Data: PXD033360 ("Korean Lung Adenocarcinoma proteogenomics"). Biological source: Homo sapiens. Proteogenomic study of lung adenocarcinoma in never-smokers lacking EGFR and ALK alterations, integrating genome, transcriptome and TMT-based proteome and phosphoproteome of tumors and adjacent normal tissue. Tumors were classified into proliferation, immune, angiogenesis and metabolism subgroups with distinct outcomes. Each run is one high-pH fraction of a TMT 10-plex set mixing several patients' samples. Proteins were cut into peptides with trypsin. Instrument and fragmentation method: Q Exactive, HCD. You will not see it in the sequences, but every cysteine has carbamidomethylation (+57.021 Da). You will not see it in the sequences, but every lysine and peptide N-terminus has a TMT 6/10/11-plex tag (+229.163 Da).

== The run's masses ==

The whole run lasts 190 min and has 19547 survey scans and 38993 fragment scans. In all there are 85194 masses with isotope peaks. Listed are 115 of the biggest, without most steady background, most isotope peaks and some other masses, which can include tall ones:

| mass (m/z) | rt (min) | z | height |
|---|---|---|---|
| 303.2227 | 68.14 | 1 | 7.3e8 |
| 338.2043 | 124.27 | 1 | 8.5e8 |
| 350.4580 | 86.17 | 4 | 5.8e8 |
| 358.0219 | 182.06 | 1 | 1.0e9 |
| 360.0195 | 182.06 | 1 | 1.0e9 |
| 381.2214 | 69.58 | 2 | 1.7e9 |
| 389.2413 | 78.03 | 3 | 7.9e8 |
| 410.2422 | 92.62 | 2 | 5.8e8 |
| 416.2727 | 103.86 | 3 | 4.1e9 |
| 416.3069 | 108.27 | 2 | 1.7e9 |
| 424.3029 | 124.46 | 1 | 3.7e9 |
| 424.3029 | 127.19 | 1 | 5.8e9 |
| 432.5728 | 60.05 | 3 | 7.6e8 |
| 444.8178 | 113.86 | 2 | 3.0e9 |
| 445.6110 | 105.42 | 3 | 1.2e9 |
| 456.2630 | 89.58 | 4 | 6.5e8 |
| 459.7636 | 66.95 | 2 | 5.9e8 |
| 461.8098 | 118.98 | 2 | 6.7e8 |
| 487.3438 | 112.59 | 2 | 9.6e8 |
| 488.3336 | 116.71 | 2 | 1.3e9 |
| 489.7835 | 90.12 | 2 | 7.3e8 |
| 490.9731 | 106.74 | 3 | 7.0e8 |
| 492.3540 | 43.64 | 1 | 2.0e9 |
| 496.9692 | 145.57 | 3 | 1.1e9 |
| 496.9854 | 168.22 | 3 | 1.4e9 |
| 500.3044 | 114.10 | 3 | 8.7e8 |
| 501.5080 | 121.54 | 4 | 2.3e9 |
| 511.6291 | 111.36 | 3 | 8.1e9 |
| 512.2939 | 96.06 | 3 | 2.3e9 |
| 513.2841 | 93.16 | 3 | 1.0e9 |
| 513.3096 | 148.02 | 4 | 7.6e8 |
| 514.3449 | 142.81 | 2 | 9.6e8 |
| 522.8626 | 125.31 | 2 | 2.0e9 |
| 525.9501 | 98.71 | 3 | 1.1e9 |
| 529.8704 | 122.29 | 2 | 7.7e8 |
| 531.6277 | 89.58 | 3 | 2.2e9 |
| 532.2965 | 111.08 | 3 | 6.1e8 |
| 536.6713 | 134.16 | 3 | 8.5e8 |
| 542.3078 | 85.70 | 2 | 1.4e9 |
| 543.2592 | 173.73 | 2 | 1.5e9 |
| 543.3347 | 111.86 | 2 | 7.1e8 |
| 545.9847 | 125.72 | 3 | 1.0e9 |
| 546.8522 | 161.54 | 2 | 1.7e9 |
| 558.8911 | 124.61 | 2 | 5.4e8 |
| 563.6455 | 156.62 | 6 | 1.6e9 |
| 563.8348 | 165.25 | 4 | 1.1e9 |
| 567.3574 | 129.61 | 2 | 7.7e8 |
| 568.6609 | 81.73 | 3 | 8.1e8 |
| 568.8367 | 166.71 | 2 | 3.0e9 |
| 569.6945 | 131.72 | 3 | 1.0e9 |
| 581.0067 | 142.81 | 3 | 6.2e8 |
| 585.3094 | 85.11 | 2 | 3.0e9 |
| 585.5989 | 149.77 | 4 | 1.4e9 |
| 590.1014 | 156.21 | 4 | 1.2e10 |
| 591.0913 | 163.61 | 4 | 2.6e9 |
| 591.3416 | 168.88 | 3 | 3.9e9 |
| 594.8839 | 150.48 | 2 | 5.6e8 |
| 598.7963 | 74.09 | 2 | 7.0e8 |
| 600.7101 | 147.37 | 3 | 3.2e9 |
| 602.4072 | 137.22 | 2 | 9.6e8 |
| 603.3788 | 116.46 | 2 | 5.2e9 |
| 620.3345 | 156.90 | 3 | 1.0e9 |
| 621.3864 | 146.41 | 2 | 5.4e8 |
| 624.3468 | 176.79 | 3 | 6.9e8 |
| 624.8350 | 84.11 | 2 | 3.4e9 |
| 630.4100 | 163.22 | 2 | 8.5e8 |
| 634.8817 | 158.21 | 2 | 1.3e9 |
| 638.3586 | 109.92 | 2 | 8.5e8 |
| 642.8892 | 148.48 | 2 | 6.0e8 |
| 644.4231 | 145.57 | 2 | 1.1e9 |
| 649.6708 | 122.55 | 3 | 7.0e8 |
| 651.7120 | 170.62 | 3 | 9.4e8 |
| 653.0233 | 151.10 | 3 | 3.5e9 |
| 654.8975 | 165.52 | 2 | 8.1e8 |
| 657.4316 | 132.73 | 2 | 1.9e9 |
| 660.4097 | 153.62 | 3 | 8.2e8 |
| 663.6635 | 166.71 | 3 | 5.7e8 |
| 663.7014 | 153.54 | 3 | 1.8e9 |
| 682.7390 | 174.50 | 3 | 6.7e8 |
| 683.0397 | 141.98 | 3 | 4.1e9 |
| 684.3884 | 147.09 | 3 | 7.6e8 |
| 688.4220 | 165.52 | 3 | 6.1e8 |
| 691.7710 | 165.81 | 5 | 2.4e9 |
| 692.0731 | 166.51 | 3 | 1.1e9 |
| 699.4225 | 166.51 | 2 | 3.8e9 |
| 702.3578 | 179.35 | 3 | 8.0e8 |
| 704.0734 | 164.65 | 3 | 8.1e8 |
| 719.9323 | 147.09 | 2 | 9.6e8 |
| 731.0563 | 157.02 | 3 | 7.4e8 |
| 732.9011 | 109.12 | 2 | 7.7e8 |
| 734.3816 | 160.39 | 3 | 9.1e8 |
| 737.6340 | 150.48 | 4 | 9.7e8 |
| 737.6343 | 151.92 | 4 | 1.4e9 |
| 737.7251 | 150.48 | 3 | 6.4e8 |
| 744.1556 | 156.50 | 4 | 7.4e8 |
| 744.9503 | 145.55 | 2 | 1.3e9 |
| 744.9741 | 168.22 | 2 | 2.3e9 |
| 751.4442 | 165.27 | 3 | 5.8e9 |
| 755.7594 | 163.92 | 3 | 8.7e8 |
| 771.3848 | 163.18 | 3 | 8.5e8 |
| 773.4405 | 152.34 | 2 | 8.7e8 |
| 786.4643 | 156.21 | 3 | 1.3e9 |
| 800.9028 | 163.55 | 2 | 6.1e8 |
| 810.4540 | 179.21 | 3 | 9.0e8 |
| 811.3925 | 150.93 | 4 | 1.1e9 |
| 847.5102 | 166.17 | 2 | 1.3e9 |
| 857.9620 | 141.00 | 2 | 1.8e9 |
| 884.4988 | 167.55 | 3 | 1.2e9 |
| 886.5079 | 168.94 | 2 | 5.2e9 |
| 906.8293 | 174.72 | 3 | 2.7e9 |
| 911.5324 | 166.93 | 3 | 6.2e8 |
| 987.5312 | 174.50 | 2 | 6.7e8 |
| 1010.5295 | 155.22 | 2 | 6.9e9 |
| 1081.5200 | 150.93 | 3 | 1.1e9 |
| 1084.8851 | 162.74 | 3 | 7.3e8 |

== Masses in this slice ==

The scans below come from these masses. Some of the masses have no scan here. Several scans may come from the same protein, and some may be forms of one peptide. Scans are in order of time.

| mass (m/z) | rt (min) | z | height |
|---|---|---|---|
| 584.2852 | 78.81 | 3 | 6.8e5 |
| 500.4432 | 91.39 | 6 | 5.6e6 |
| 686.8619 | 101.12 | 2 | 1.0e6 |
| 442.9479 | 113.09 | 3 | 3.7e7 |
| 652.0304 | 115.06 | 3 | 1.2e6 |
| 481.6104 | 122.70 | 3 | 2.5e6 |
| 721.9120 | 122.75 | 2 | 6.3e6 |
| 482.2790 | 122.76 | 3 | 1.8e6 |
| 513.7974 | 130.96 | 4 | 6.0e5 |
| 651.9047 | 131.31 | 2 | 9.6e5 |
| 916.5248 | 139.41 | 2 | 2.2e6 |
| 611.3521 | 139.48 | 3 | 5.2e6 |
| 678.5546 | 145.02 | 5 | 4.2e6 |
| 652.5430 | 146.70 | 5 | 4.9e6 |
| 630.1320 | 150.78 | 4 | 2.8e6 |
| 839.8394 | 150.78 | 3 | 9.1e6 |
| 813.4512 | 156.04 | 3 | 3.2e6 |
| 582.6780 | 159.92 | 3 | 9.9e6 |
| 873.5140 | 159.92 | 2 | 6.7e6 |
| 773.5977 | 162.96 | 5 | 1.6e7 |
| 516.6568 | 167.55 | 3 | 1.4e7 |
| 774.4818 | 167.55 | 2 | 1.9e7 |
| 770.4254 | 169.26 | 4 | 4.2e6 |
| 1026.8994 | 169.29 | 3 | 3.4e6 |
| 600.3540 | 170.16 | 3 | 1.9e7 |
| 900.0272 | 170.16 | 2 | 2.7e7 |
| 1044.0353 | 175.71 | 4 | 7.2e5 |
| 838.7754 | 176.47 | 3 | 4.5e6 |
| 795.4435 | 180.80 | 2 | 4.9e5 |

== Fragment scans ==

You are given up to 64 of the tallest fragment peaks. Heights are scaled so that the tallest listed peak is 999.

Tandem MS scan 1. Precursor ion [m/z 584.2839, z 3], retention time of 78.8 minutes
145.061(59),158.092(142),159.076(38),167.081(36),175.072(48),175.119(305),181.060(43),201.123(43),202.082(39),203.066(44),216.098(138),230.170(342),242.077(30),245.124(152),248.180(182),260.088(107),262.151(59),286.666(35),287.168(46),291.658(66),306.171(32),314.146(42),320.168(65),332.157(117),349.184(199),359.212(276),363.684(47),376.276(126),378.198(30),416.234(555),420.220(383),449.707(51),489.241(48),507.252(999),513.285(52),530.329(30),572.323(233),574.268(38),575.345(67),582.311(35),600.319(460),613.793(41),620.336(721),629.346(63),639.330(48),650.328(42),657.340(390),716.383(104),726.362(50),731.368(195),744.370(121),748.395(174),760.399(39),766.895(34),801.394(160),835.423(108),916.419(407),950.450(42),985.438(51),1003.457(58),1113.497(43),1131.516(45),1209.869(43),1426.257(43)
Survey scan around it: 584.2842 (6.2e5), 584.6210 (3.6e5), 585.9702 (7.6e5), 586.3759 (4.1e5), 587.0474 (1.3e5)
Matched peaks: 175.119 = y1 +R, 262.151 = y2 +S, 349.184 = y3 +S, 420.220 = y4 +A, 507.252 = y5 +S, 620.336 = y6 +L, 748.395 = y7 +Q, 835.423 = y8 +S, 950.450 = y9 +D, 359.212 = b1 +E, 416.234 = b2 +G, 513.285 = b3 +P, 600.319 = b4 +S, 657.340 = b5 +G, 744.370 = b6 +S, 801.394 = b7 +G, 916.419 = b8 +D, 1003.457 = b9 +S, 1131.516 = b10 +Q, 158.092 = y1-17, 245.124 = y2-17, 332.157 = y3-17, 489.241 = y5-18, 731.368 = y7-17, 582.311 = b4-18, 639.330 = b5-18, 726.362 = b6-18, 985.438 = b9-18, 1113.497 = b10-18, 572.323 = a4, 629.346 = a5, 145.061 = internal SG, 159.076 = internal SA, 175.072 = internal SS, 201.123 = internal LS, 202.082 = internal GSG, 203.066 = internal DS, 216.098 = internal SQ, 242.077 = internal SGD-18, 260.088 = internal SGD, 230.170 = whole tag
Peptide call: EGPSGSGDSQLSASSR, firm, 99%

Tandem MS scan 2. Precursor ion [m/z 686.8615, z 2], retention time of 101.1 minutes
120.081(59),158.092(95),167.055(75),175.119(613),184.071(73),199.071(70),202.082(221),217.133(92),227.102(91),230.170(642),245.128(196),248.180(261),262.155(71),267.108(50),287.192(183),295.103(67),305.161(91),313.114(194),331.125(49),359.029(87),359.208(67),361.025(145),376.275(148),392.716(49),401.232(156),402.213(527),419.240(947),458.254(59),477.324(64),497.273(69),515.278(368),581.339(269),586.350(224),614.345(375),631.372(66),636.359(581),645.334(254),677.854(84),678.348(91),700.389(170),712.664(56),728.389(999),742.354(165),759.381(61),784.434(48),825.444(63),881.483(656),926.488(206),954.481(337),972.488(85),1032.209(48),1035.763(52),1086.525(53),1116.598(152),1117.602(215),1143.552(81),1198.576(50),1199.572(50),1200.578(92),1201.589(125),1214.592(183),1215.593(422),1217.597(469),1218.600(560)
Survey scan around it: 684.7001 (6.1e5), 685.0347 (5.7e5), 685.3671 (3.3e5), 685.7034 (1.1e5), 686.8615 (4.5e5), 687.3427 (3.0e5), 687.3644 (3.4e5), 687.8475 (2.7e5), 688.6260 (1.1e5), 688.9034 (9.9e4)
Matched peaks: 175.119 = y1 +R, 419.240 = y3 +PF, 645.334 = y5 +PE, 759.381 = y6 +N, 972.488 = y9 +GGV, 1086.525 = y10 +N, 287.192 = b1 +G, 401.232 = b2 +N, 458.254 = b3 +G, 515.278 = b4 +G, 614.345 = b5 +V, 728.389 = b6 +N, 825.444 = b7 +P, 954.481 = b8 +E, 158.092 = y1-17, 305.161 = y2-17, 402.213 = y3-17, 742.354 = y6-17, 586.350 = a5, 700.389 = a6, 926.488 = a8, 677.854 = prec-18^2, 678.348 = prec-17^2, 217.133 = internal PF-28, 227.102 = internal PE, 245.128 = internal PF, 120.081 = imm. F, 230.170 = whole tag
Peptide call: GNGGVNPEPFR, firm, 99%

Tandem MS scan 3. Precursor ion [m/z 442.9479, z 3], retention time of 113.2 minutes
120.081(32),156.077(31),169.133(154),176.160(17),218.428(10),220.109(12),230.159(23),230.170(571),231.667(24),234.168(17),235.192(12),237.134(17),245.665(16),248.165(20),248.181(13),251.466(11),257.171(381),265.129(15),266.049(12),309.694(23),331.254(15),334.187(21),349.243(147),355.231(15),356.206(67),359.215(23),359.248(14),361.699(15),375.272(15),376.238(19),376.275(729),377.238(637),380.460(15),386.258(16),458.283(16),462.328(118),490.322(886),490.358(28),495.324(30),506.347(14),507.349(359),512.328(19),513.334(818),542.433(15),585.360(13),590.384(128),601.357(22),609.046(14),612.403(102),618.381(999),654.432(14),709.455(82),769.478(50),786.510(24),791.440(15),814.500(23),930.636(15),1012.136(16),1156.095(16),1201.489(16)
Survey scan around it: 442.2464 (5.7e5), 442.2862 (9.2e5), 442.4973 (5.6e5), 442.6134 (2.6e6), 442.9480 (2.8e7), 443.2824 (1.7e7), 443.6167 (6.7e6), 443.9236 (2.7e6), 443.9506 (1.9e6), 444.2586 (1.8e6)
Matched peaks: 376.275 = y1 +K, 513.334 = y2 +H, 257.171 = y2^2, 612.403 = y3 +V, 709.455 = y4 +P, 355.231 = y4^2, 377.238 = b1 +F, 490.322 = b2 +L, 618.381 = b3 +Q, 814.500 = b5 +PV, 359.248 = y1-17, 495.324 = y2-18, 601.357 = b3-17, 349.243 = a1, 462.328 = a2, 590.384 = a3, 786.510 = a5, 237.134 = internal VH, 334.187 = internal PVH, 120.081 = imm. F, 230.170 = whole tag
Peptide call: FLQPVHK, firm, 99%

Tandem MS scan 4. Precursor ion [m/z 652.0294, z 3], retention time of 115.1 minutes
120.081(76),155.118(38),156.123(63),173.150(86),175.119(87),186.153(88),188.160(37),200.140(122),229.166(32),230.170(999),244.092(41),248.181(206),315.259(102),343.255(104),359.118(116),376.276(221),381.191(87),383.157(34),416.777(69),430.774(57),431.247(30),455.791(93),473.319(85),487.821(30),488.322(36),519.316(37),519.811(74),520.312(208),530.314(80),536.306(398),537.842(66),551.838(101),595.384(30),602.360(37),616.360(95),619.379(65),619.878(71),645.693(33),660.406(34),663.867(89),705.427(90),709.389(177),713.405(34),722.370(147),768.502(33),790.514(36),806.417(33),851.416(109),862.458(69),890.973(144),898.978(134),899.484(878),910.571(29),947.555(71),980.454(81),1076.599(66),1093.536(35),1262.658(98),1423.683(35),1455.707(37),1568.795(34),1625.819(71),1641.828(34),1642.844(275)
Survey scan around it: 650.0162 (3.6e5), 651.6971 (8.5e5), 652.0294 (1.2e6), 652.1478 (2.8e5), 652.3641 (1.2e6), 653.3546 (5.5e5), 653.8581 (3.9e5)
Matched peaks: 376.276 = y1 +K, 536.306 = y2 +C, 722.370 = y4 +AD, 851.416 = y5 +E, 980.454 = y6 +E, 1093.536 = y7 +I, 343.255 = b1 +L, 430.774 = b3^2 +CK, 551.838 = b5^2 +IE, 616.360 = b6^2 +E, 709.389 = b8^2 +AD, 315.259 = a1, 645.693 = prec-18^3, 230.170 = whole tag
Peptide call: LCKIEEADCK with an M+1 precursor, firm, 99%

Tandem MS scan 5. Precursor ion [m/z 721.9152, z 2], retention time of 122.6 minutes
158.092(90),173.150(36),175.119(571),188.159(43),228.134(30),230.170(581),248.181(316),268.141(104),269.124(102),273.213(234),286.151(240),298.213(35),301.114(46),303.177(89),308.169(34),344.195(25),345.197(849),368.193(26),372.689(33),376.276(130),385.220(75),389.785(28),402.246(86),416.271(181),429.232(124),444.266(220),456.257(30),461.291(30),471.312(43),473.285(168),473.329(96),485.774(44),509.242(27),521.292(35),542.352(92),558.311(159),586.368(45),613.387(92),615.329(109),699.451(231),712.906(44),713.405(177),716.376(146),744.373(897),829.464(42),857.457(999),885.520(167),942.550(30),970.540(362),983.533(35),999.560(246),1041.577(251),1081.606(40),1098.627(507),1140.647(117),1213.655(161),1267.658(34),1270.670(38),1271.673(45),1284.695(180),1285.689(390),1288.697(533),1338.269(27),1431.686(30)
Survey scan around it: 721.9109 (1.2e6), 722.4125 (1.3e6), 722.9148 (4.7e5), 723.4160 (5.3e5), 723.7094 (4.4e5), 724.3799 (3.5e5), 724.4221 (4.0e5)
Matched peaks: 175.119 = y1 +R, 303.177 = y2 +Q, 402.246 = y3 +V, 473.285 = y4 +A, 586.368 = y5 +I, 699.451 = y6 +L, 885.520 = y8 +GE, 999.560 = y9 +N, 1098.627 = y10 +V, 345.197 = b1 +D, 444.266 = b2 +V, 558.311 = b3 +N, 615.329 = b4 +G, 744.373 = b5 +E, 857.457 = b6 +L, 970.540 = b7 +I, 1041.577 = b8 +A, 1140.647 = b9 +V, 158.092 = y1-17, 286.151 = y2-17, 385.220 = y3-17, 456.257 = y4-17, 1081.606 = y10-17, 416.271 = a2, 716.376 = a5, 829.464 = a6, 942.550 = a7, 712.906 = prec-18^2, 713.405 = prec-17^2, 228.134 = internal VQ, 298.213 = internal LIA, 301.114 = internal NGE, 230.170 = whole tag
Peptide call: DVNGELIAVQR, firm, 99%

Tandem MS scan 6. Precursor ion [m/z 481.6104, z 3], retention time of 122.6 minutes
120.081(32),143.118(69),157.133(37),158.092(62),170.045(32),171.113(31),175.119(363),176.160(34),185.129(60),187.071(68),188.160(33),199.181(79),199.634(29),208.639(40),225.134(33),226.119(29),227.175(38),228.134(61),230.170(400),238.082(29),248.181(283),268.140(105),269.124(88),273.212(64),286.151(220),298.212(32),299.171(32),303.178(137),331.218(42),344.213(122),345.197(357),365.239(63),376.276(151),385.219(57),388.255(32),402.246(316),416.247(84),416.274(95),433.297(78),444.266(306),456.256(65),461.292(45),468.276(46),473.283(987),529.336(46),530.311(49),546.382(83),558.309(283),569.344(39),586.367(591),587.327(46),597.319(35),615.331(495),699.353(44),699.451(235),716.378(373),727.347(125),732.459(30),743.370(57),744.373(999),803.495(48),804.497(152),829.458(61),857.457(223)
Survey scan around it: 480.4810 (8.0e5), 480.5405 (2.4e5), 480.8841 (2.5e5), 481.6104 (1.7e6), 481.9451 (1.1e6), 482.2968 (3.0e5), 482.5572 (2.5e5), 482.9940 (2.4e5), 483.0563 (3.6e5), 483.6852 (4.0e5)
The same neutral mass as scan 5, at another charge and at about the same time. The peaks in common include scan 5's b5, b6, y1, y2, y3, y4, y5 and y6.
Matched peaks: 175.119 = y1 +R, 303.178 = y2 +Q, 402.246 = y3 +V, 473.283 = y4 +A, 586.367 = y5 +I, 699.451 = y6 +L, 345.197 = b1 +D, 444.266 = b2 +V, 558.309 = b3 +N, 615.331 = b4 +G, 744.373 = b5 +E, 857.457 = b6 +L, 158.092 = y1-17, 286.151 = y2-17, 385.219 = y3-17, 456.256 = y4-17, 569.344 = y5-17, 597.319 = b4-18, 727.347 = b5-17, 416.274 = a2, 530.311 = a3, 716.378 = a5, 829.458 = a6, 143.118 = internal AV-28, 157.133 = internal IA-28, 171.113 = internal AV, 185.129 = internal IA, 187.071 = internal GE, 199.181 = internal LI-28, 227.175 = internal LI, 228.134 = internal VQ, 298.212 = internal LIA, 299.171 = internal AVQ, 230.170 = whole tag
Peptide call: DVNGELIAVQR, firm, 99%

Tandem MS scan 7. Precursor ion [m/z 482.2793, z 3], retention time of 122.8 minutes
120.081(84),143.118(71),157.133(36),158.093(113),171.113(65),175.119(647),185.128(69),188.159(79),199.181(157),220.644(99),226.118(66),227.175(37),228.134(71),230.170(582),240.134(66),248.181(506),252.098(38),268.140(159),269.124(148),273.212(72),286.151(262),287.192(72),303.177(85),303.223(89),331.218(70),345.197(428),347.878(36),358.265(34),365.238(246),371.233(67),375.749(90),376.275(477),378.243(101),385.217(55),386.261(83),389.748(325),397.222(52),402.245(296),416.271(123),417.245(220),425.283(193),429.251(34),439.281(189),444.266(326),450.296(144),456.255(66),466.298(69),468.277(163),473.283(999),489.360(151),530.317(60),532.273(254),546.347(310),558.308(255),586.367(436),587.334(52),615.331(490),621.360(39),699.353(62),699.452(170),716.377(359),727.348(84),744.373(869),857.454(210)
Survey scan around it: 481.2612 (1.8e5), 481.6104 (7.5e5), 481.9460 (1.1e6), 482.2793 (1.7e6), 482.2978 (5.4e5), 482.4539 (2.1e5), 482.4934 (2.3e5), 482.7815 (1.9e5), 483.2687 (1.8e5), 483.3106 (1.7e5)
Matched peaks: 175.119 = y1 +R, 303.177 = y2 +Q, 402.245 = y3 +V, 473.283 = y4 +A, 586.367 = y5 +I, 699.452 = y6 +L, 345.197 = b1 +D, 444.266 = b2 +V, 558.308 = b3 +N, 615.331 = b4 +G, 744.373 = b5 +E, 857.454 = b6 +L, 158.093 = y1-17, 286.151 = y2-17, 385.217 = y3-17, 456.255 = y4-17, 727.348 = b5-17, 416.271 = a2, 530.317 = a3, 587.334 = a4, 716.377 = a5, 143.118 = internal AV-28, 157.133 = internal IA-28, 171.113 = internal AV, 185.128 = internal IA, 199.181 = internal LI-28, 227.175 = internal LI, 228.134 = internal VQ, 230.170 = whole tag
Peptide call: DVNGELIAVQR with an M+2 precursor, firm, 99%

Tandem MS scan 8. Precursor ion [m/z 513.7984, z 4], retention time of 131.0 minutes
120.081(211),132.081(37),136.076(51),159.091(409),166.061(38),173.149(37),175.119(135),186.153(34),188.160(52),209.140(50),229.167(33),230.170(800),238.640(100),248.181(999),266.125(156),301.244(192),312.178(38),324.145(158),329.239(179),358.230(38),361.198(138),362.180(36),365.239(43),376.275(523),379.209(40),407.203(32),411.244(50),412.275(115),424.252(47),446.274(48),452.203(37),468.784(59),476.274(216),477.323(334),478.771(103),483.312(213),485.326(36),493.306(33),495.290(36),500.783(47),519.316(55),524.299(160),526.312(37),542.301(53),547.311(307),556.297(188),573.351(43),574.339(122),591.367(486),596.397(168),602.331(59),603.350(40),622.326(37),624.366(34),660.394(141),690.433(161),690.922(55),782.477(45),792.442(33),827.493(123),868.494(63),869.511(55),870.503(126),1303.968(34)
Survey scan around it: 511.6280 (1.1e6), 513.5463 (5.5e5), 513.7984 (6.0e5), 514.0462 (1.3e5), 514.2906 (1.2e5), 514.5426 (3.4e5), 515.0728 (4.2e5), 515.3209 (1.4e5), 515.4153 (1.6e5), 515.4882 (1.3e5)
Matched peaks: 376.275 = y1 +K, 477.323 = y2 +T, 591.367 = y3 +N, 690.433 = y4 +V, 827.493 = y5 +H, 603.350 = y8^2 +HQL, 329.239 = b1 +V, 476.274 = b2 +M[Oxidation], 547.311 = b3 +A, 660.394 = b4 +L, 556.297 = b7^2 +WHQ, 573.351 = y3-18, 574.339 = y3-17, 526.312 = y7-17^2, 412.275 = b2-64, 483.312 = b3-64, 596.397 = b4-64, 782.477 = b5-64, 301.244 = a1, 519.316 = a3, 266.125 = internal HQ, 324.145 = internal WH, 379.209 = internal HQL, 452.203 = internal WHQ, 159.091 = imm. W, 230.170 = whole tag
Peptide call: VM[Oxidation]ALWHQLHVNTK with an M+1 precursor, firm, 99%

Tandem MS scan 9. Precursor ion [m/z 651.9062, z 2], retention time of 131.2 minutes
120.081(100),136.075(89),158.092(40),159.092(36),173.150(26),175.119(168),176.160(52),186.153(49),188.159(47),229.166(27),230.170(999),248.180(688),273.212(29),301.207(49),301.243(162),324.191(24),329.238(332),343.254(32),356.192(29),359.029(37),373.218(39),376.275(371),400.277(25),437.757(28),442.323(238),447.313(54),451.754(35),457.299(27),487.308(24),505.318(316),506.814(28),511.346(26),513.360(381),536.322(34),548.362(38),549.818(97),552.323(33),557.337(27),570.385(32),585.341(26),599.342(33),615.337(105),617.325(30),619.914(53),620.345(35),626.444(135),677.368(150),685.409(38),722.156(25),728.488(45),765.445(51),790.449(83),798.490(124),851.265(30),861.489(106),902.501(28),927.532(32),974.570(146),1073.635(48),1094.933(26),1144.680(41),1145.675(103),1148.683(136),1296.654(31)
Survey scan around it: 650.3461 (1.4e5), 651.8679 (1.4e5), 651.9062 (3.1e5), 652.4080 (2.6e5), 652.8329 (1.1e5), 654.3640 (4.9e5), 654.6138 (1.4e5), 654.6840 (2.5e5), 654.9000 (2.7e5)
Matched peaks: 376.275 = y1 +K, 505.318 = y2 +E, 620.345 = y3 +D, 677.368 = y4 +G, 790.449 = y5 +I, 861.489 = y6 +A, 974.570 = y7 +L, 329.238 = b1 +V, 442.323 = b2 +L, 513.360 = b3 +A, 626.444 = b4 +I, 798.490 = b6 +GD, 927.532 = b7 +E, 487.308 = y2-18, 301.243 = a1, 230.170 = whole tag
Peptide call: VLAIGDEK, firm, 99%

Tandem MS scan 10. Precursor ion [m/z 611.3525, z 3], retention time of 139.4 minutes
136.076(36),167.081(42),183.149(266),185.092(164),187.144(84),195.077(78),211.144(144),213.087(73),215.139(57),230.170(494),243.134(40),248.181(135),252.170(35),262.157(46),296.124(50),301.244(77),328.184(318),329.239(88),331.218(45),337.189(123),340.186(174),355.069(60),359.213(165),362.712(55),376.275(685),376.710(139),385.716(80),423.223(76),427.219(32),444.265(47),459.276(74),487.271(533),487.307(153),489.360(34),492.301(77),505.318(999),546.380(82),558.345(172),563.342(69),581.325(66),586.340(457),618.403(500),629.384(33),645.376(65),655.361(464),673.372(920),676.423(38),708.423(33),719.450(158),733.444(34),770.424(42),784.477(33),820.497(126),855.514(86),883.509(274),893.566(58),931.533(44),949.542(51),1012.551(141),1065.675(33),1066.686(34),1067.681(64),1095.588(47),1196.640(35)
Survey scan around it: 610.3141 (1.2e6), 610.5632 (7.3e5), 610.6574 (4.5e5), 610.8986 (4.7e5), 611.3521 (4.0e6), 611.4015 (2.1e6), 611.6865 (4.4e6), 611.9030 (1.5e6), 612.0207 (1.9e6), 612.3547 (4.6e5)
Matched peaks: 376.275 = y1 +K, 505.318 = y2 +E, 618.403 = y3 +L, 719.450 = y4 +T, 820.497 = y5 +T, 949.542 = y6 +E, 359.213 = b1 +E, 487.271 = b2 +Q, 586.340 = b3 +V, 673.372 = b4 +S, 770.424 = b5 +P, 883.509 = b6 +L, 1012.551 = b7 +E, 487.307 = y2-18, 931.533 = y6-18, 655.361 = b4-18, 1095.588 = b8-18, 1196.640 = b9-18, 331.218 = a1, 459.276 = a2, 558.345 = a3, 645.376 = a4, 855.514 = a6, 167.081 = internal SP-18, 183.149 = internal PL-28, 185.092 = internal SP, 187.144 = internal TL-28, 211.144 = internal PL, 215.139 = internal TL, 243.134 = internal LE, 340.186 = internal PLE, 427.219 = internal SPLE, 230.170 = whole tag
Peptide call: EQVSPLETTLEK, firm, 99%
Probably mixed in: VYAIGIK (2+, m/z 611.40): 489.360 = y2, 492.301 = b2, 546.380 = y3, 563.342 = b3, 676.423 = b4, 733.444 = b5, 893.566 = y6

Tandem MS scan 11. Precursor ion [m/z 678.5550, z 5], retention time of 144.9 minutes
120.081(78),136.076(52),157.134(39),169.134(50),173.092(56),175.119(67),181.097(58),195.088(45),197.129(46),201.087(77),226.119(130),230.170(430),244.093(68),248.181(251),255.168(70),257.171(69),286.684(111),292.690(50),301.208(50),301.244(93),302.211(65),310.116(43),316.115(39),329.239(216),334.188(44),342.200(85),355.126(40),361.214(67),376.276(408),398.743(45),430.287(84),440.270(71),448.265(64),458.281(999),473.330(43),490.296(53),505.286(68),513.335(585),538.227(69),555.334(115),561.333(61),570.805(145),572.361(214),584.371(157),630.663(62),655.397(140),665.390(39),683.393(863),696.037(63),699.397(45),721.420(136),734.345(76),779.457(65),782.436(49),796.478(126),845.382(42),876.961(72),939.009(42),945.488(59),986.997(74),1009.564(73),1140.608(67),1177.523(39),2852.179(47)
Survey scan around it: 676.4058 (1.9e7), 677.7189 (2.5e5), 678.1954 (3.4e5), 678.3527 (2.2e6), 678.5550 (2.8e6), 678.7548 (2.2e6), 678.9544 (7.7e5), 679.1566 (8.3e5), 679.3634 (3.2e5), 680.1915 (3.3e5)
Matched peaks: 376.276 = y1 +K, 513.335 = y2 +H, 257.171 = y2^2, 584.371 = y3 +A, 292.690 = y3^2, 699.397 = y4 +D, 329.239 = b1 +V, 458.281 = b2 +E, 555.334 = b3 +P, 683.393 = b4 +Q, 796.478 = b5 +L, 986.997 = b16^2, 1140.608 = y8-64, 440.270 = b2-18, 779.457 = b5-17, 301.244 = a1, 430.287 = a2, 655.397 = a4, 169.134 = internal PV-28, 173.092 = internal AE-28, 195.088 = internal HG, 197.129 = internal PV, 201.087 = internal AE, 226.119 = internal PQ, 244.093 = internal DQ, 310.116 = internal HGD, 316.115 = internal AED, 334.188 = internal PVH, 342.200 = internal LDL, 230.170 = whole tag
Peptide call: VEPQLAEDQPVHGDLDLVM[Oxidation]NLMDAHK, tentative, 50%; VEPQLAEDQPVHGDLDLVMNLM[Oxidation]DAHK, tentative, 40%
Same sequence; the site is what is uncertain.

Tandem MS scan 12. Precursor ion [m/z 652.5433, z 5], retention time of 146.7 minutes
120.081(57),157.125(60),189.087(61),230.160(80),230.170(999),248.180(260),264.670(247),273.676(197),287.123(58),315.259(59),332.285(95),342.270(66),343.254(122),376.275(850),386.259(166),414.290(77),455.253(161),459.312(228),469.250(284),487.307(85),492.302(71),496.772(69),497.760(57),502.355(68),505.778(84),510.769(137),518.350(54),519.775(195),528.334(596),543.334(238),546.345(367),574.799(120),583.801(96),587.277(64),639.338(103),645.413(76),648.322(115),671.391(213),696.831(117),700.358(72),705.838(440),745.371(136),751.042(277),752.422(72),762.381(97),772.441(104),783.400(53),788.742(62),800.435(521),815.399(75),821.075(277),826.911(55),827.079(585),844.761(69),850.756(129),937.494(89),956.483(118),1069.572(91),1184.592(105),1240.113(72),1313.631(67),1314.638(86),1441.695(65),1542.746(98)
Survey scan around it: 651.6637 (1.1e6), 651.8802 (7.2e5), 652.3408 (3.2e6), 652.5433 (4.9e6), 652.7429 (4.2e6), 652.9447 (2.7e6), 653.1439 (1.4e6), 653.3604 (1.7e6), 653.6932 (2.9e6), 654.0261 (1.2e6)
Matched peaks: 376.275 = y1 +K, 343.254 = b1 +I, 414.290 = b2 +A, 543.334 = b3 +E, 671.391 = b4 +Q, 800.435 = b5 +E, 937.494 = b6 +H, 469.250 = b6^2, 519.775 = b7^2 +T, 583.801 = b8^2 +Q, 648.322 = b9^2 +E, 705.838 = b10^2 +D, 762.381 = b11^2 +L, 751.042 = b17^3, 788.742 = b18^3 +L, 1240.113 = b19^2 +D, 827.079 = b19^3, 850.756 = b20^3 +A, 459.312 = y2-64, 546.345 = y3-64, 645.413 = y4-64, 783.400 = b5-17, 510.769 = b7-18^2, 574.799 = b8-18^2, 696.831 = b10-18^2, 315.259 = a1, 772.441 = a5, 230.170 = whole tag
Peptide call: IAEQEHTQEDLQQLRSDLDAVSM[Oxidation]K, good, 90%

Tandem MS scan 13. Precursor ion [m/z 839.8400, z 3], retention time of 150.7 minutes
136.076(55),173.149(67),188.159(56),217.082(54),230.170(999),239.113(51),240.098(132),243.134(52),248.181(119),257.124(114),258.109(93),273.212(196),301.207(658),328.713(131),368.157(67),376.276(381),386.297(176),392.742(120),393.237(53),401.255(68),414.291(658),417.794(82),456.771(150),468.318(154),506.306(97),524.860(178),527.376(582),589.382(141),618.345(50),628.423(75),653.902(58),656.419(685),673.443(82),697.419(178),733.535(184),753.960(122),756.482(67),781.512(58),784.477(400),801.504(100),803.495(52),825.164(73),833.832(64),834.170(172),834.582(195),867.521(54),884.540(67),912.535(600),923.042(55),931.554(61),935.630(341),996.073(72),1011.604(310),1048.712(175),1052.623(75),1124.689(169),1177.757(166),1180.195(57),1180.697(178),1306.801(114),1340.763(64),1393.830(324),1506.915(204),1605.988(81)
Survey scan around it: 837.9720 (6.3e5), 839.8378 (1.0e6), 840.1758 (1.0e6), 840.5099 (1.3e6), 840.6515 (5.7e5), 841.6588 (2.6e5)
Matched peaks: 376.276 = y1 +K, 733.535 = y2 +K, 834.582 = y3 +T, 417.794 = y3^2, 935.630 = y4 +T, 468.318 = y4^2, 1048.712 = y5 +L, 524.860 = y5^2, 1177.757 = y6 +E, 589.382 = y6^2, 1306.801 = y7 +E, 653.902 = y7^2, 1393.830 = y8 +S, 697.419 = y8^2, 1506.915 = y9 +L, 753.960 = y9^2, 1605.988 = y10 +V, 803.495 = y10^2, 867.521 = y11^2 +Q, 931.554 = y12^2 +Q, 996.073 = y13^2 +E, 1052.623 = y14^2 +L, 301.207 = b1 +A, 414.291 = b2 +I, 527.376 = b3 +L, 656.419 = b4 +E, 784.477 = b5 +Q, 912.535 = b6 +Q, 1011.604 = b7 +V, 1124.689 = b8 +L, 1340.763 = b10 +SE, 923.042 = y12-17^2, 273.212 = a1, 386.297 = a2, 628.423 = a4, 756.482 = a5, 884.540 = a6, 833.832 = prec-18^3, 834.170 = prec-17^3, 217.082 = internal SE, 240.098 = internal EQ-18, 243.134 = internal LE, 257.124 = internal QQ, 258.109 = internal EQ, 673.443 = internal LTTK, 230.170 = whole tag
Peptide call: AILEQQVLSEELTTKK, firm, 99%

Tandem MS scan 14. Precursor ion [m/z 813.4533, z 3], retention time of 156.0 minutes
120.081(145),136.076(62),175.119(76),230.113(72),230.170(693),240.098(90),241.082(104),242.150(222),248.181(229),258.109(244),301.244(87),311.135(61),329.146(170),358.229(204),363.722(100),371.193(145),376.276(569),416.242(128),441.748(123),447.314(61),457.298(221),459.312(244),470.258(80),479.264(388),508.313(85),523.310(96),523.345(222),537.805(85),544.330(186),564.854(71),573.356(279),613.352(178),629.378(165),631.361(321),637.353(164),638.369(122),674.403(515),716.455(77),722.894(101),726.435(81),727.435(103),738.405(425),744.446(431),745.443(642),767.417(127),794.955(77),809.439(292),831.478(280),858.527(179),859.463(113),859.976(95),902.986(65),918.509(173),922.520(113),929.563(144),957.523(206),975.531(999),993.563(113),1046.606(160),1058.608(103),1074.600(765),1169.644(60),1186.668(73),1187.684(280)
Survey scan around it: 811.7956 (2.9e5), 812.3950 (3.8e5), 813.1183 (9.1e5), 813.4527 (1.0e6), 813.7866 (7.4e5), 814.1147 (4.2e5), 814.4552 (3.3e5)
Matched peaks: 376.276 = y1 +K, 523.310 = y2 +M[Oxidation], 637.353 = y3 +N, 738.405 = y4 +T, 809.439 = y5 +A, 922.520 = y6 +L, 993.563 = y7 +A, 358.229 = b1 +Q, 457.298 = b2 +V, 544.330 = b3 +S, 631.361 = b4 +S, 744.446 = b5 +L, 831.478 = b6 +S, 918.509 = b7 +S, 975.531 = b8 +G, 1074.600 = b9 +V, 1187.684 = b10 +I, 459.312 = y2-64, 573.356 = y3-64, 674.403 = y4-64, 745.443 = y5-64, 858.527 = y6-64, 929.563 = y7-64, 1058.608 = y8-64, 1186.668 = y9-64, 613.352 = b4-18, 726.435 = b5-18, 957.523 = b8-18, 716.455 = a5, 1046.606 = a9, 230.113 = internal QE-28, 240.098 = internal QE-18, 242.150 = internal IQ, 258.109 = internal QE, 311.135 = internal QEA-18, 329.146 = internal QEA, 371.193 = internal IQE, 470.258 = internal VIQE, 230.170 = whole tag, 727.435 = b5-18 13C
Peptide call: QVSSLSSGVIQEALATNM[Oxidation]K with an M+1 precursor, firm, 99%

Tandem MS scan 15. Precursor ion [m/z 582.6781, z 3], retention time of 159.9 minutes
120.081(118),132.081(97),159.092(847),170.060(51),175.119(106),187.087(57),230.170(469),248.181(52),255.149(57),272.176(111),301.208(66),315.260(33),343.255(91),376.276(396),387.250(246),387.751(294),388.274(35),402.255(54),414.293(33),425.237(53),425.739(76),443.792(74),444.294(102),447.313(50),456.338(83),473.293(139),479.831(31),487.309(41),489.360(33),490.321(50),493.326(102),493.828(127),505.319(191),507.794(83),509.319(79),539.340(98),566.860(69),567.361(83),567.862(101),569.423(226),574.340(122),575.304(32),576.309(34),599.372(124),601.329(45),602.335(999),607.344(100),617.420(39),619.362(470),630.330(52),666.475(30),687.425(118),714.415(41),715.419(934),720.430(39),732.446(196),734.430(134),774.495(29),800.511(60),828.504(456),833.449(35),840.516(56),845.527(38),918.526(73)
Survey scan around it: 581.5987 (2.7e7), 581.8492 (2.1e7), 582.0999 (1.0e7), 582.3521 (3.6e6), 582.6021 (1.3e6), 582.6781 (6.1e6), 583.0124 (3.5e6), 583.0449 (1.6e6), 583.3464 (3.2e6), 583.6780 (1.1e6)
Matched peaks: 376.276 = y1 +K, 505.319 = y2 +E, 619.362 = y3 +N, 732.446 = y4 +L, 918.526 = y5 +W, 301.208 = b1 +A, 402.255 = b2 +T, 473.293 = b3 +A, 602.335 = b4 +E, 715.419 = b5 +L, 828.504 = b6 +I, 487.309 = y2-18, 507.794 = y6-17^2, 714.415 = y10-18^2, 574.340 = a4, 687.425 = a5, 800.511 = a6, 159.092 = imm. W, 230.170 = whole tag
Peptide call: ATAELIWLNEK, firm, 99%

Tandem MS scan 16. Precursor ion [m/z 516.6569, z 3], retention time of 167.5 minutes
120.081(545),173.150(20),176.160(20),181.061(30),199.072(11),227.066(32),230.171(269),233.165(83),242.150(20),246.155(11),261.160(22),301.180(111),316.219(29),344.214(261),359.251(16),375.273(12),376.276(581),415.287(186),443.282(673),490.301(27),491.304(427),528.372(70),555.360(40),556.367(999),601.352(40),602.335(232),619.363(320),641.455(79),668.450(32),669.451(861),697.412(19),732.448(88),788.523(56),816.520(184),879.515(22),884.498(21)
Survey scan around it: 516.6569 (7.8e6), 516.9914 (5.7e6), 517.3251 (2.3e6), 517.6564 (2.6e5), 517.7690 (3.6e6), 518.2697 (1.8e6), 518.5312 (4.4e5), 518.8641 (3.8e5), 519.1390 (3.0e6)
Matched peaks: 376.276 = y1 +K, 491.304 = y2 +D, 246.155 = y2^2, 619.363 = y3 +Q, 732.448 = y4 +L, 879.515 = y5 +F, 344.214 = b1 +N, 443.282 = b2 +V, 556.367 = b3 +L, 669.451 = b4 +L, 816.520 = b5 +F, 359.251 = y1-17, 601.352 = y3-18, 602.335 = y3-17, 301.180 = y3-18^2, 316.219 = a1, 415.287 = a2, 528.372 = a3, 641.455 = a4, 788.523 = a5, 233.165 = internal LF-28, 242.150 = internal LQ, 261.160 = internal LF, 120.081 = imm. F, 230.171 = whole tag
Peptide call: NVLLFLQDK, firm, 99%

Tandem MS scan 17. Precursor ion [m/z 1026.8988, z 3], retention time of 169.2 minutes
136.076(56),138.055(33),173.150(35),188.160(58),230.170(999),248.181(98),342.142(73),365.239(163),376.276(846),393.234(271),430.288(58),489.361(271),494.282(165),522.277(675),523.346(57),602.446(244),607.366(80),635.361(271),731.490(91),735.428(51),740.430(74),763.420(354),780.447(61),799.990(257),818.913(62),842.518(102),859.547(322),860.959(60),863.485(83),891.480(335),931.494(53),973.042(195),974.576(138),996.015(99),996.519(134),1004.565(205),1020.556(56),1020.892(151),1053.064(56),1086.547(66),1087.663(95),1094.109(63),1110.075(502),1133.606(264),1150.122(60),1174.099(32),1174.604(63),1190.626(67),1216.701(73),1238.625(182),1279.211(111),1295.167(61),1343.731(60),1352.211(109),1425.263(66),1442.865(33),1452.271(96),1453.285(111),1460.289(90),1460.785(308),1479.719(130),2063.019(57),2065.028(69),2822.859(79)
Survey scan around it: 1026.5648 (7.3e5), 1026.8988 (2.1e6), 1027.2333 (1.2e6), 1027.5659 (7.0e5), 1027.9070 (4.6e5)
Matched peaks: 376.276 = y1 +K, 489.361 = y2 +I, 602.446 = y3 +L, 731.490 = y4 +E, 859.547 = y5 +Q, 974.576 = y6 +D, 1087.663 = y7 +L, 1216.701 = y8 +E, 1442.865 = y10 +IL, 799.990 = y11^2 +R, 973.042 = y15^2, 1094.109 = y17^2 +LE, 393.234 = b1 +Y, 522.277 = b2 +E, 635.361 = b3 +L, 763.420 = b4 +Q, 891.480 = b5 +Q, 1004.565 = b6 +L, 1133.606 = b7 +E, 1190.626 = b8 +G, 1479.719 = b11 +SSD, 931.494 = b14^2 +RIL, 996.015 = b15^2 +E, 1110.075 = b17^2 +LD, 1174.099 = b18^2 +Q, 1238.625 = b19^2 +E, 1295.167 = b20^2 +L, 842.518 = y5-17, 365.239 = a1, 494.282 = a2, 607.366 = a3, 735.428 = a4, 863.485 = a5, 1020.556 = prec-18^3, 1020.892 = prec-17^3, 136.076 = imm. Y, 230.170 = whole tag, 996.519 = b15^2 13C, 1174.604 = b18^2 13C
Peptide call: YELQQLEGSSDRILELDQELIK with an M+1 precursor, firm, 99%

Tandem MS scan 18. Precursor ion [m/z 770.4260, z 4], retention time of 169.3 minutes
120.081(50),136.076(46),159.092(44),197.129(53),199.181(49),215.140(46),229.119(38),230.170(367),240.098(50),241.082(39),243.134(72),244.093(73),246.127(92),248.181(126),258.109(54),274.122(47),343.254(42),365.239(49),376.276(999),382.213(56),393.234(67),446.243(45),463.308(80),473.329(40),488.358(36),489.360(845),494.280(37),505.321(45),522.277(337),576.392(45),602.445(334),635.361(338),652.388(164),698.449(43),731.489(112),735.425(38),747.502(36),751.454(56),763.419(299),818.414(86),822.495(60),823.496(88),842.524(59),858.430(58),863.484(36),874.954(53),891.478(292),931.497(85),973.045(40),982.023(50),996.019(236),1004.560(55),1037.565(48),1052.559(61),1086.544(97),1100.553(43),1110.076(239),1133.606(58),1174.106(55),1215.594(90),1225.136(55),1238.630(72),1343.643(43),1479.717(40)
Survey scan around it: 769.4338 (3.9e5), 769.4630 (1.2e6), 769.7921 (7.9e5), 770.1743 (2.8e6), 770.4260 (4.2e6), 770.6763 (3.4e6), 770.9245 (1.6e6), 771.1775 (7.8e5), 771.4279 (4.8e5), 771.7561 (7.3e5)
Matched peaks: 376.276 = y1 +K, 489.360 = y2 +I, 602.445 = y3 +L, 731.489 = y4 +E, 973.045 = y15^2, 1037.565 = y16^2 +E, 393.234 = b1 +Y, 522.277 = b2 +E, 635.361 = b3 +L, 763.419 = b4 +Q, 891.478 = b5 +Q, 1004.560 = b6 +L, 1133.606 = b7 +E, 1479.717 = b11, 818.414 = b12^2 +R, 874.954 = b13^2 +I, 931.497 = b14^2 +L, 996.019 = b15^2 +E, 1052.559 = b16^2 +L, 1110.076 = b17^2 +D, 1174.106 = b18^2 +Q, 1238.630 = b19^2 +E, 842.524 = y5-17, 365.239 = a1, 494.280 = a2, 735.425 = a4, 863.484 = a5, 215.140 = internal EL-28, 229.119 = internal LD, 240.098 = internal QE-18, 243.134 = internal EL, 244.093 = internal DQ, 258.109 = internal QE, 136.076 = imm. Y, 230.170 = whole tag
Peptide call: YELQQLEGSSDRILELDQELIK with an M+1 precursor, firm, 99%

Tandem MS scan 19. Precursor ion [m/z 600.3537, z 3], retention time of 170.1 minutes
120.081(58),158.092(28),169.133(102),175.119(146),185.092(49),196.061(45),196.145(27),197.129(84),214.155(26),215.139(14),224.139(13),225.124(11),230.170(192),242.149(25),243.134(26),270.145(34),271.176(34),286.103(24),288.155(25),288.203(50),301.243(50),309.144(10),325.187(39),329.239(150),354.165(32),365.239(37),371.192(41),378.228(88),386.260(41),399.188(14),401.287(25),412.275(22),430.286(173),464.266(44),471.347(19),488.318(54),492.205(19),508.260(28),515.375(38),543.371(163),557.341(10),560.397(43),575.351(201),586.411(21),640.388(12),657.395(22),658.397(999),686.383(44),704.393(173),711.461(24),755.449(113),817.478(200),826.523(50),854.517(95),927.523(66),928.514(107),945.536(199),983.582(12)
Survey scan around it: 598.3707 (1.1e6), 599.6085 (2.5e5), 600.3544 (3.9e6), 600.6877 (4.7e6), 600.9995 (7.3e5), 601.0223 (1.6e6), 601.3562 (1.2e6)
Matched peaks: 175.119 = y1 +R, 288.203 = y2 +L, 401.287 = y3 +L, 488.318 = y4 +S, 575.351 = y5 +S, 704.393 = y6 +E, 817.478 = y7 +L, 945.536 = y8 +Q, 329.239 = b1 +V, 430.286 = b2 +T, 543.371 = b3 +L, 658.397 = b4 +D, 755.449 = b5 +P, 854.517 = b6 +V, 158.092 = y1-17, 271.176 = y2-17, 557.341 = y5-18, 686.383 = y6-18, 927.523 = y8-18, 928.514 = y8-17, 464.266 = y8-18^2, 412.275 = b2-18, 640.388 = b4-18, 301.243 = a1, 515.375 = a3, 826.523 = a6, 169.133 = internal PV-28, 197.129 = internal PV, 214.155 = internal QL-28, 215.139 = internal TL, 225.124 = internal LE-18, 242.149 = internal QL, 243.134 = internal LE, 270.145 = internal SSL-18, 288.155 = internal SSL, 325.187 = internal PVQ, 371.192 = internal QLE, 230.170 = whole tag
Peptide call: VTLDPVQLESSLLR, firm, 99%

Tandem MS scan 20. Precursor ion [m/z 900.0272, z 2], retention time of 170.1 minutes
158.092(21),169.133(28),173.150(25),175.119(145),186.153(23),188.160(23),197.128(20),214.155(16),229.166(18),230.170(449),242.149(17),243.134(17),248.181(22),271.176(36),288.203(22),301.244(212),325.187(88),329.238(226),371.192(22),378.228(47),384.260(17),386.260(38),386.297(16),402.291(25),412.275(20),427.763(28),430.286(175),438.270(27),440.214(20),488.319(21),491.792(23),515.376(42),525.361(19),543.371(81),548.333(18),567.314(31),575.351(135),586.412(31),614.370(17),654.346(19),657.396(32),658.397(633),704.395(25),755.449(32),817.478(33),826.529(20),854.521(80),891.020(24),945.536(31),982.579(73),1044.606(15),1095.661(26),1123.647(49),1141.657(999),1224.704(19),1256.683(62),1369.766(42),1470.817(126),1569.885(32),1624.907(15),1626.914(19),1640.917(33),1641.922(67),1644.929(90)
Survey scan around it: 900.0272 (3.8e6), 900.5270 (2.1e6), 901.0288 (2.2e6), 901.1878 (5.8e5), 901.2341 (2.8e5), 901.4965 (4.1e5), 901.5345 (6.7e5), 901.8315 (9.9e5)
Same neutral mass as scan 19, in a different charge state and at about the same time. The peaks in common include that scan's b6, y1, y2, y4, y5, y6, y7 and y8.
Matched peaks: 175.119 = y1 +R, 288.203 = y2 +L, 488.319 = y4 +SL, 575.351 = y5 +S, 704.395 = y6 +E, 817.478 = y7 +L, 945.536 = y8 +Q, 1044.606 = y9 +V, 1141.657 = y10 +P, 1256.683 = y11 +D, 1369.766 = y12 +L, 1470.817 = y13 +T, 329.238 = b1 +V, 430.286 = b2 +T, 543.371 = b3 +L, 658.397 = b4 +D, 755.449 = b5 +P, 854.521 = b6 +V, 982.579 = b7 +Q, 1095.661 = b8 +L, 1224.704 = b9 +E, 158.092 = y1-17, 271.176 = y2-17, 384.260 = y3-17, 1123.647 = y10-18, 412.275 = b2-18, 525.361 = b3-18, 301.244 = a1, 402.291 = a2, 515.376 = a3, 826.529 = a6, 891.020 = prec-18^2, 169.133 = internal PV-28, 197.128 = internal PV, 214.155 = internal QL-28, 242.149 = internal QL, 243.134 = internal LE, 325.187 = internal PVQ, 371.192 = internal QLE, 438.270 = internal PVQL, 440.214 = internal DPVQ, 567.314 = internal PVQLE, 654.346 = internal PVQLES, 230.170 = whole tag
Peptide call: VTLDPVQLESSLLR, firm, 99%

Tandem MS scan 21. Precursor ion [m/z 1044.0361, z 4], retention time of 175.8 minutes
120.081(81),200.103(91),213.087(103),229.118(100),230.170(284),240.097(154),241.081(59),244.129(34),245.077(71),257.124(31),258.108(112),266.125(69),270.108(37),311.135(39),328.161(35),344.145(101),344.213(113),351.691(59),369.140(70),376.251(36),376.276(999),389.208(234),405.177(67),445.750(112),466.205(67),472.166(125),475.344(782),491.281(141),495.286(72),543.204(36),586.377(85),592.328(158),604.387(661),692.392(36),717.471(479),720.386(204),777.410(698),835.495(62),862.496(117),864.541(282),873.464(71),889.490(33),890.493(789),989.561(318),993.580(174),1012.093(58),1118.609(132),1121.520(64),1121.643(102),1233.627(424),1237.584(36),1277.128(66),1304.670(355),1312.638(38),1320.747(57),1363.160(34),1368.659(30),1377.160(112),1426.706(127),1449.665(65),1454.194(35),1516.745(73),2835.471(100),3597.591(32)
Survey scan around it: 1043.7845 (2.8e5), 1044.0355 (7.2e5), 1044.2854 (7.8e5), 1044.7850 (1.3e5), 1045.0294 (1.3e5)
Matched peaks: 376.276 = y1 +K, 475.344 = y2 +V, 604.387 = y3 +E, 717.471 = y4 +L, 864.541 = y5 +F, 993.580 = y6 +E, 1121.643 = y7 +Q, 1320.747 = y9 +AQ, 344.213 = b1 +N, 491.281 = b2 +F, 592.328 = b3 +T, 720.386 = b4 +Q, 777.410 = b5 +G, 890.493 = b6 +L, 989.561 = b7 +V, 1118.609 = b8 +E, 1233.627 = b9 +D, 1304.670 = b10 +A, 1516.745 = b12 +PD, 1277.128 = b22^2, 1312.638 = b23^2 +A, 1377.160 = b24^2 +E, 1426.706 = b25^2 +V, 586.377 = y3-18, 873.464 = b6-17, 1368.659 = b24-17^2, 692.392 = a4, 862.496 = a6, 200.103 = internal QA, 213.087 = internal PD, 229.118 = internal VE, 240.097 = internal QE-18, 245.077 = internal ED, 257.124 = internal QQ, 258.108 = internal QE, 266.125 = internal HQ, 270.108 = internal PDG, 328.161 = internal AQQ, 344.145 = internal VED, 405.177 = internal QEF, 466.205 = internal HQAE, 472.166 = internal PDGSD, 543.204 = internal PDGSDA, 120.081 = imm. F, 230.170 = whole tag
Peptide call: NFTQGLVEDAPDGSDASQLLHQAEVAQQEFLEVK with an M+1 precursor, firm, 99%

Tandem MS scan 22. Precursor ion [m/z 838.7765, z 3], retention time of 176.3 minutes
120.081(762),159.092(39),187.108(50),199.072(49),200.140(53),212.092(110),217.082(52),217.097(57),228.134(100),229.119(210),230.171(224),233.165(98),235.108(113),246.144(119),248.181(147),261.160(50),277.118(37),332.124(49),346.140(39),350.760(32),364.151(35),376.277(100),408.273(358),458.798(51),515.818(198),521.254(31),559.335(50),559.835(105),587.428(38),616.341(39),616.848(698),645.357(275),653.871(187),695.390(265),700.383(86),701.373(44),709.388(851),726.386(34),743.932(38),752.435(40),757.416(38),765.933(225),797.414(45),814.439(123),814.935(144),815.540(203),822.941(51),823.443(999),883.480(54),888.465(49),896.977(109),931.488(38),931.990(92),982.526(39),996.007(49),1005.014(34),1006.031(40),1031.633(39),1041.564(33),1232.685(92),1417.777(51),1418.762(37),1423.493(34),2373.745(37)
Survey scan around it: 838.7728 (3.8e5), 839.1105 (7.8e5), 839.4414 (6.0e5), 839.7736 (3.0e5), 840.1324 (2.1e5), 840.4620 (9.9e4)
Matched peaks: 246.144 = y2 +NL, 587.428 = b1 +K, 350.760 = b2^2 +L, 815.540 = b3 +D, 408.273 = b3^2, 458.798 = b4^2 +T, 515.818 = b5^2 +N, 559.335 = b6^2 +S, 1232.685 = b7 +D, 616.848 = b7^2, 645.357 = b8^2 +G, 1417.777 = b9 +Q, 709.388 = b9^2, 765.933 = b10^2 +L, 823.443 = b11^2 +D, 896.977 = b12^2 +F, 1005.014 = b14^2 +SE, 228.134 = y2-18, 229.119 = y2-17, 700.383 = b9-18^2, 757.416 = b10-17^2, 814.439 = b11-18^2, 814.935 = b11-17^2, 888.465 = b12-17^2, 931.488 = b13-18^2, 996.007 = b14-18^2, 199.072 = internal DT-18, 217.082 = internal DT, 217.097 = internal FS-18, 233.165 = internal FL-28, 235.108 = internal FS, 261.160 = internal FL, 277.118 = internal EF, 346.140 = internal FSE-18, 364.151 = internal FSE, 120.081 = imm. F, 230.171 = whole tag
Peptide call: KLDTNSDGQLDFSEFLNL, firm, 99%

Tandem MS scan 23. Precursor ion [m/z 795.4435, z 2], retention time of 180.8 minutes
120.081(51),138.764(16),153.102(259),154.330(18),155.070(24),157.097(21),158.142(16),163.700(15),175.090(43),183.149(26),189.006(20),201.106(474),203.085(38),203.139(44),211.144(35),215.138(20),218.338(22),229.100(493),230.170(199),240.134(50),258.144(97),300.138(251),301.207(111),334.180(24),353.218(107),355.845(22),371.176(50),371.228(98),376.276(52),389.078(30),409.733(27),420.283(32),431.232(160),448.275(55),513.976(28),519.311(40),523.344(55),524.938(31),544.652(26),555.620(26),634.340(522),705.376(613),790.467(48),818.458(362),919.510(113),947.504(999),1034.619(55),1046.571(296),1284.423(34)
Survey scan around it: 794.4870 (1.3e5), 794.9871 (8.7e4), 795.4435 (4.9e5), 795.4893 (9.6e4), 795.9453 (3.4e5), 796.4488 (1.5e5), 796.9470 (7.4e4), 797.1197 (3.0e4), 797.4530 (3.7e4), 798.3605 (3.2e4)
Matched peaks: 203.139 = y2 +AL, 334.180 = y3 +M, 431.232 = y4 +P, 301.207 = b1 +A, 448.275 = b2 +F, 519.311 = b3 +A, 634.340 = b4 +D, 705.376 = b5 +A, 818.458 = b6 +L, 947.504 = b7 +E, 1046.571 = b8 +V, 420.283 = a2, 790.467 = a6, 919.510 = a7, 175.090 = internal MA-28, 183.149 = internal IP-28, 201.106 = internal PM-28, 203.085 = internal MA, 211.144 = internal IP, 229.100 = internal PM, 300.138 = internal PMA, 120.081 = imm. F, 230.170 = whole tag
Peptide call: AFADALEVIPMAL, firm, 99%

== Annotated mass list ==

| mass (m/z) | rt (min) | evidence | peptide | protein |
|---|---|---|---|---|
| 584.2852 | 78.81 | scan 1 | EGPSGSGDSQLSASSR | GTF3C1 |
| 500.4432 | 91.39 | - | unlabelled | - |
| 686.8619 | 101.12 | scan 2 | GNGGVNPEPFR | MACF1 |
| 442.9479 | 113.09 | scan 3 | FLQPVHK | SEC23B |
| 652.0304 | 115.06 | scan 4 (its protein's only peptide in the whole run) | LCKIEEADCK with an M+1 precursor | C6 (rests on one peptide) |
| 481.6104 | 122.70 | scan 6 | DVNGELIAVQR | RAD50 |
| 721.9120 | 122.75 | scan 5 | DVNGELIAVQR | RAD50 |
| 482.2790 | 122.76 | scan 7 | DVNGELIAVQR with an M+2 precursor | RAD50 |
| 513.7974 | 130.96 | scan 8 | VM[Oxidation]ALWHQLHVNTK with an M+1 precursor | MACF1 |
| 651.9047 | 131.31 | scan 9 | VLAIGDEK | GTF3C1 |
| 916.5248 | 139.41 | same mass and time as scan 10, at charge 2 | EQVSPLETTLEK | RAD50 |
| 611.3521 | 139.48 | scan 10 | EQVSPLETTLEK | RAD50 |
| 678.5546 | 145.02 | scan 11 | VEPQLAEDQPVHGDLDLVM[Oxidation]NLMDAHK (site uncertain) | MACF1 |
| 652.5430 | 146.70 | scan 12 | IAEQEHTQEDLQQLRSDLDAVSM[Oxidation]K | MACF1 |
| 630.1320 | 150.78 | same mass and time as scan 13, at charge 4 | AILEQQVLSEELTTKK | MACF1 |
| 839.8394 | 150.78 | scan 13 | AILEQQVLSEELTTKK | MACF1 |
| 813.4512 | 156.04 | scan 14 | QVSSLSSGVIQEALATNM[Oxidation]K with an M+1 precursor | MACF1 |
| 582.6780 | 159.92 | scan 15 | ATAELIWLNEK | MACF1 |
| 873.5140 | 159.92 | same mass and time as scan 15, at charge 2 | ATAELIWLNEK | MACF1 |
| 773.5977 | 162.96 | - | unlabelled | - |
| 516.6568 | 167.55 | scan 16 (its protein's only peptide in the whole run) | NVLLFLQDK | ATP6AP1 (rests on one peptide) |
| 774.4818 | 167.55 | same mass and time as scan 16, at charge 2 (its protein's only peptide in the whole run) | NVLLFLQDK | ATP6AP1 (rests on one peptide) |
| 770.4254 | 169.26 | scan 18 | YELQQLEGSSDRILELDQELIK with an M+1 precursor | RAD50 |
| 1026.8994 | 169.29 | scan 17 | YELQQLEGSSDRILELDQELIK with an M+1 precursor | RAD50 |
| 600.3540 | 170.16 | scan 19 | VTLDPVQLESSLLR | MACF1 |
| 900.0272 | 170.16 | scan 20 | VTLDPVQLESSLLR | MACF1 |
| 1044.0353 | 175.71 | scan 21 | NFTQGLVEDAPDGSDASQLLHQAEVAQQEFLEVK with an M+1 precursor | MACF1 |
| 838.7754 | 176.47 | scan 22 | KLDTNSDGQLDFSEFLNL | S100A11 |
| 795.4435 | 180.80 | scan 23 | AFADALEVIPMAL | CCT5 |

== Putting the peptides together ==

- Scans 1 and 9: 2 peptides of General transcription factor 3C polypeptide 1 (GTF3C1, Q12789). These scans cover residues 743-758 and 1402-1409 of its 2109 residues.
- Scans 2, 8, 11, 12, 13, 14, 15, 19, 20 and 21: 9 peptides of Microtubule-actin cross-linking factor 1, isoforms 1/2/3/4/5 (MACF1, Q9UPN3). These scans cover residues 689-699, 943-955, 1091-1114, 1463-1478, 3347-3357, 4139-4157, 4936-4949, 5076-5109 and 6680-6705 of its 7388 residues.
- Scans 5, 6, 7, 10, 17 and 18: 3 peptides of DNA repair protein RAD50 (RAD50, Q92878). These scans cover residues 88-98, 462-483 and 910-921 of its 1312 residues.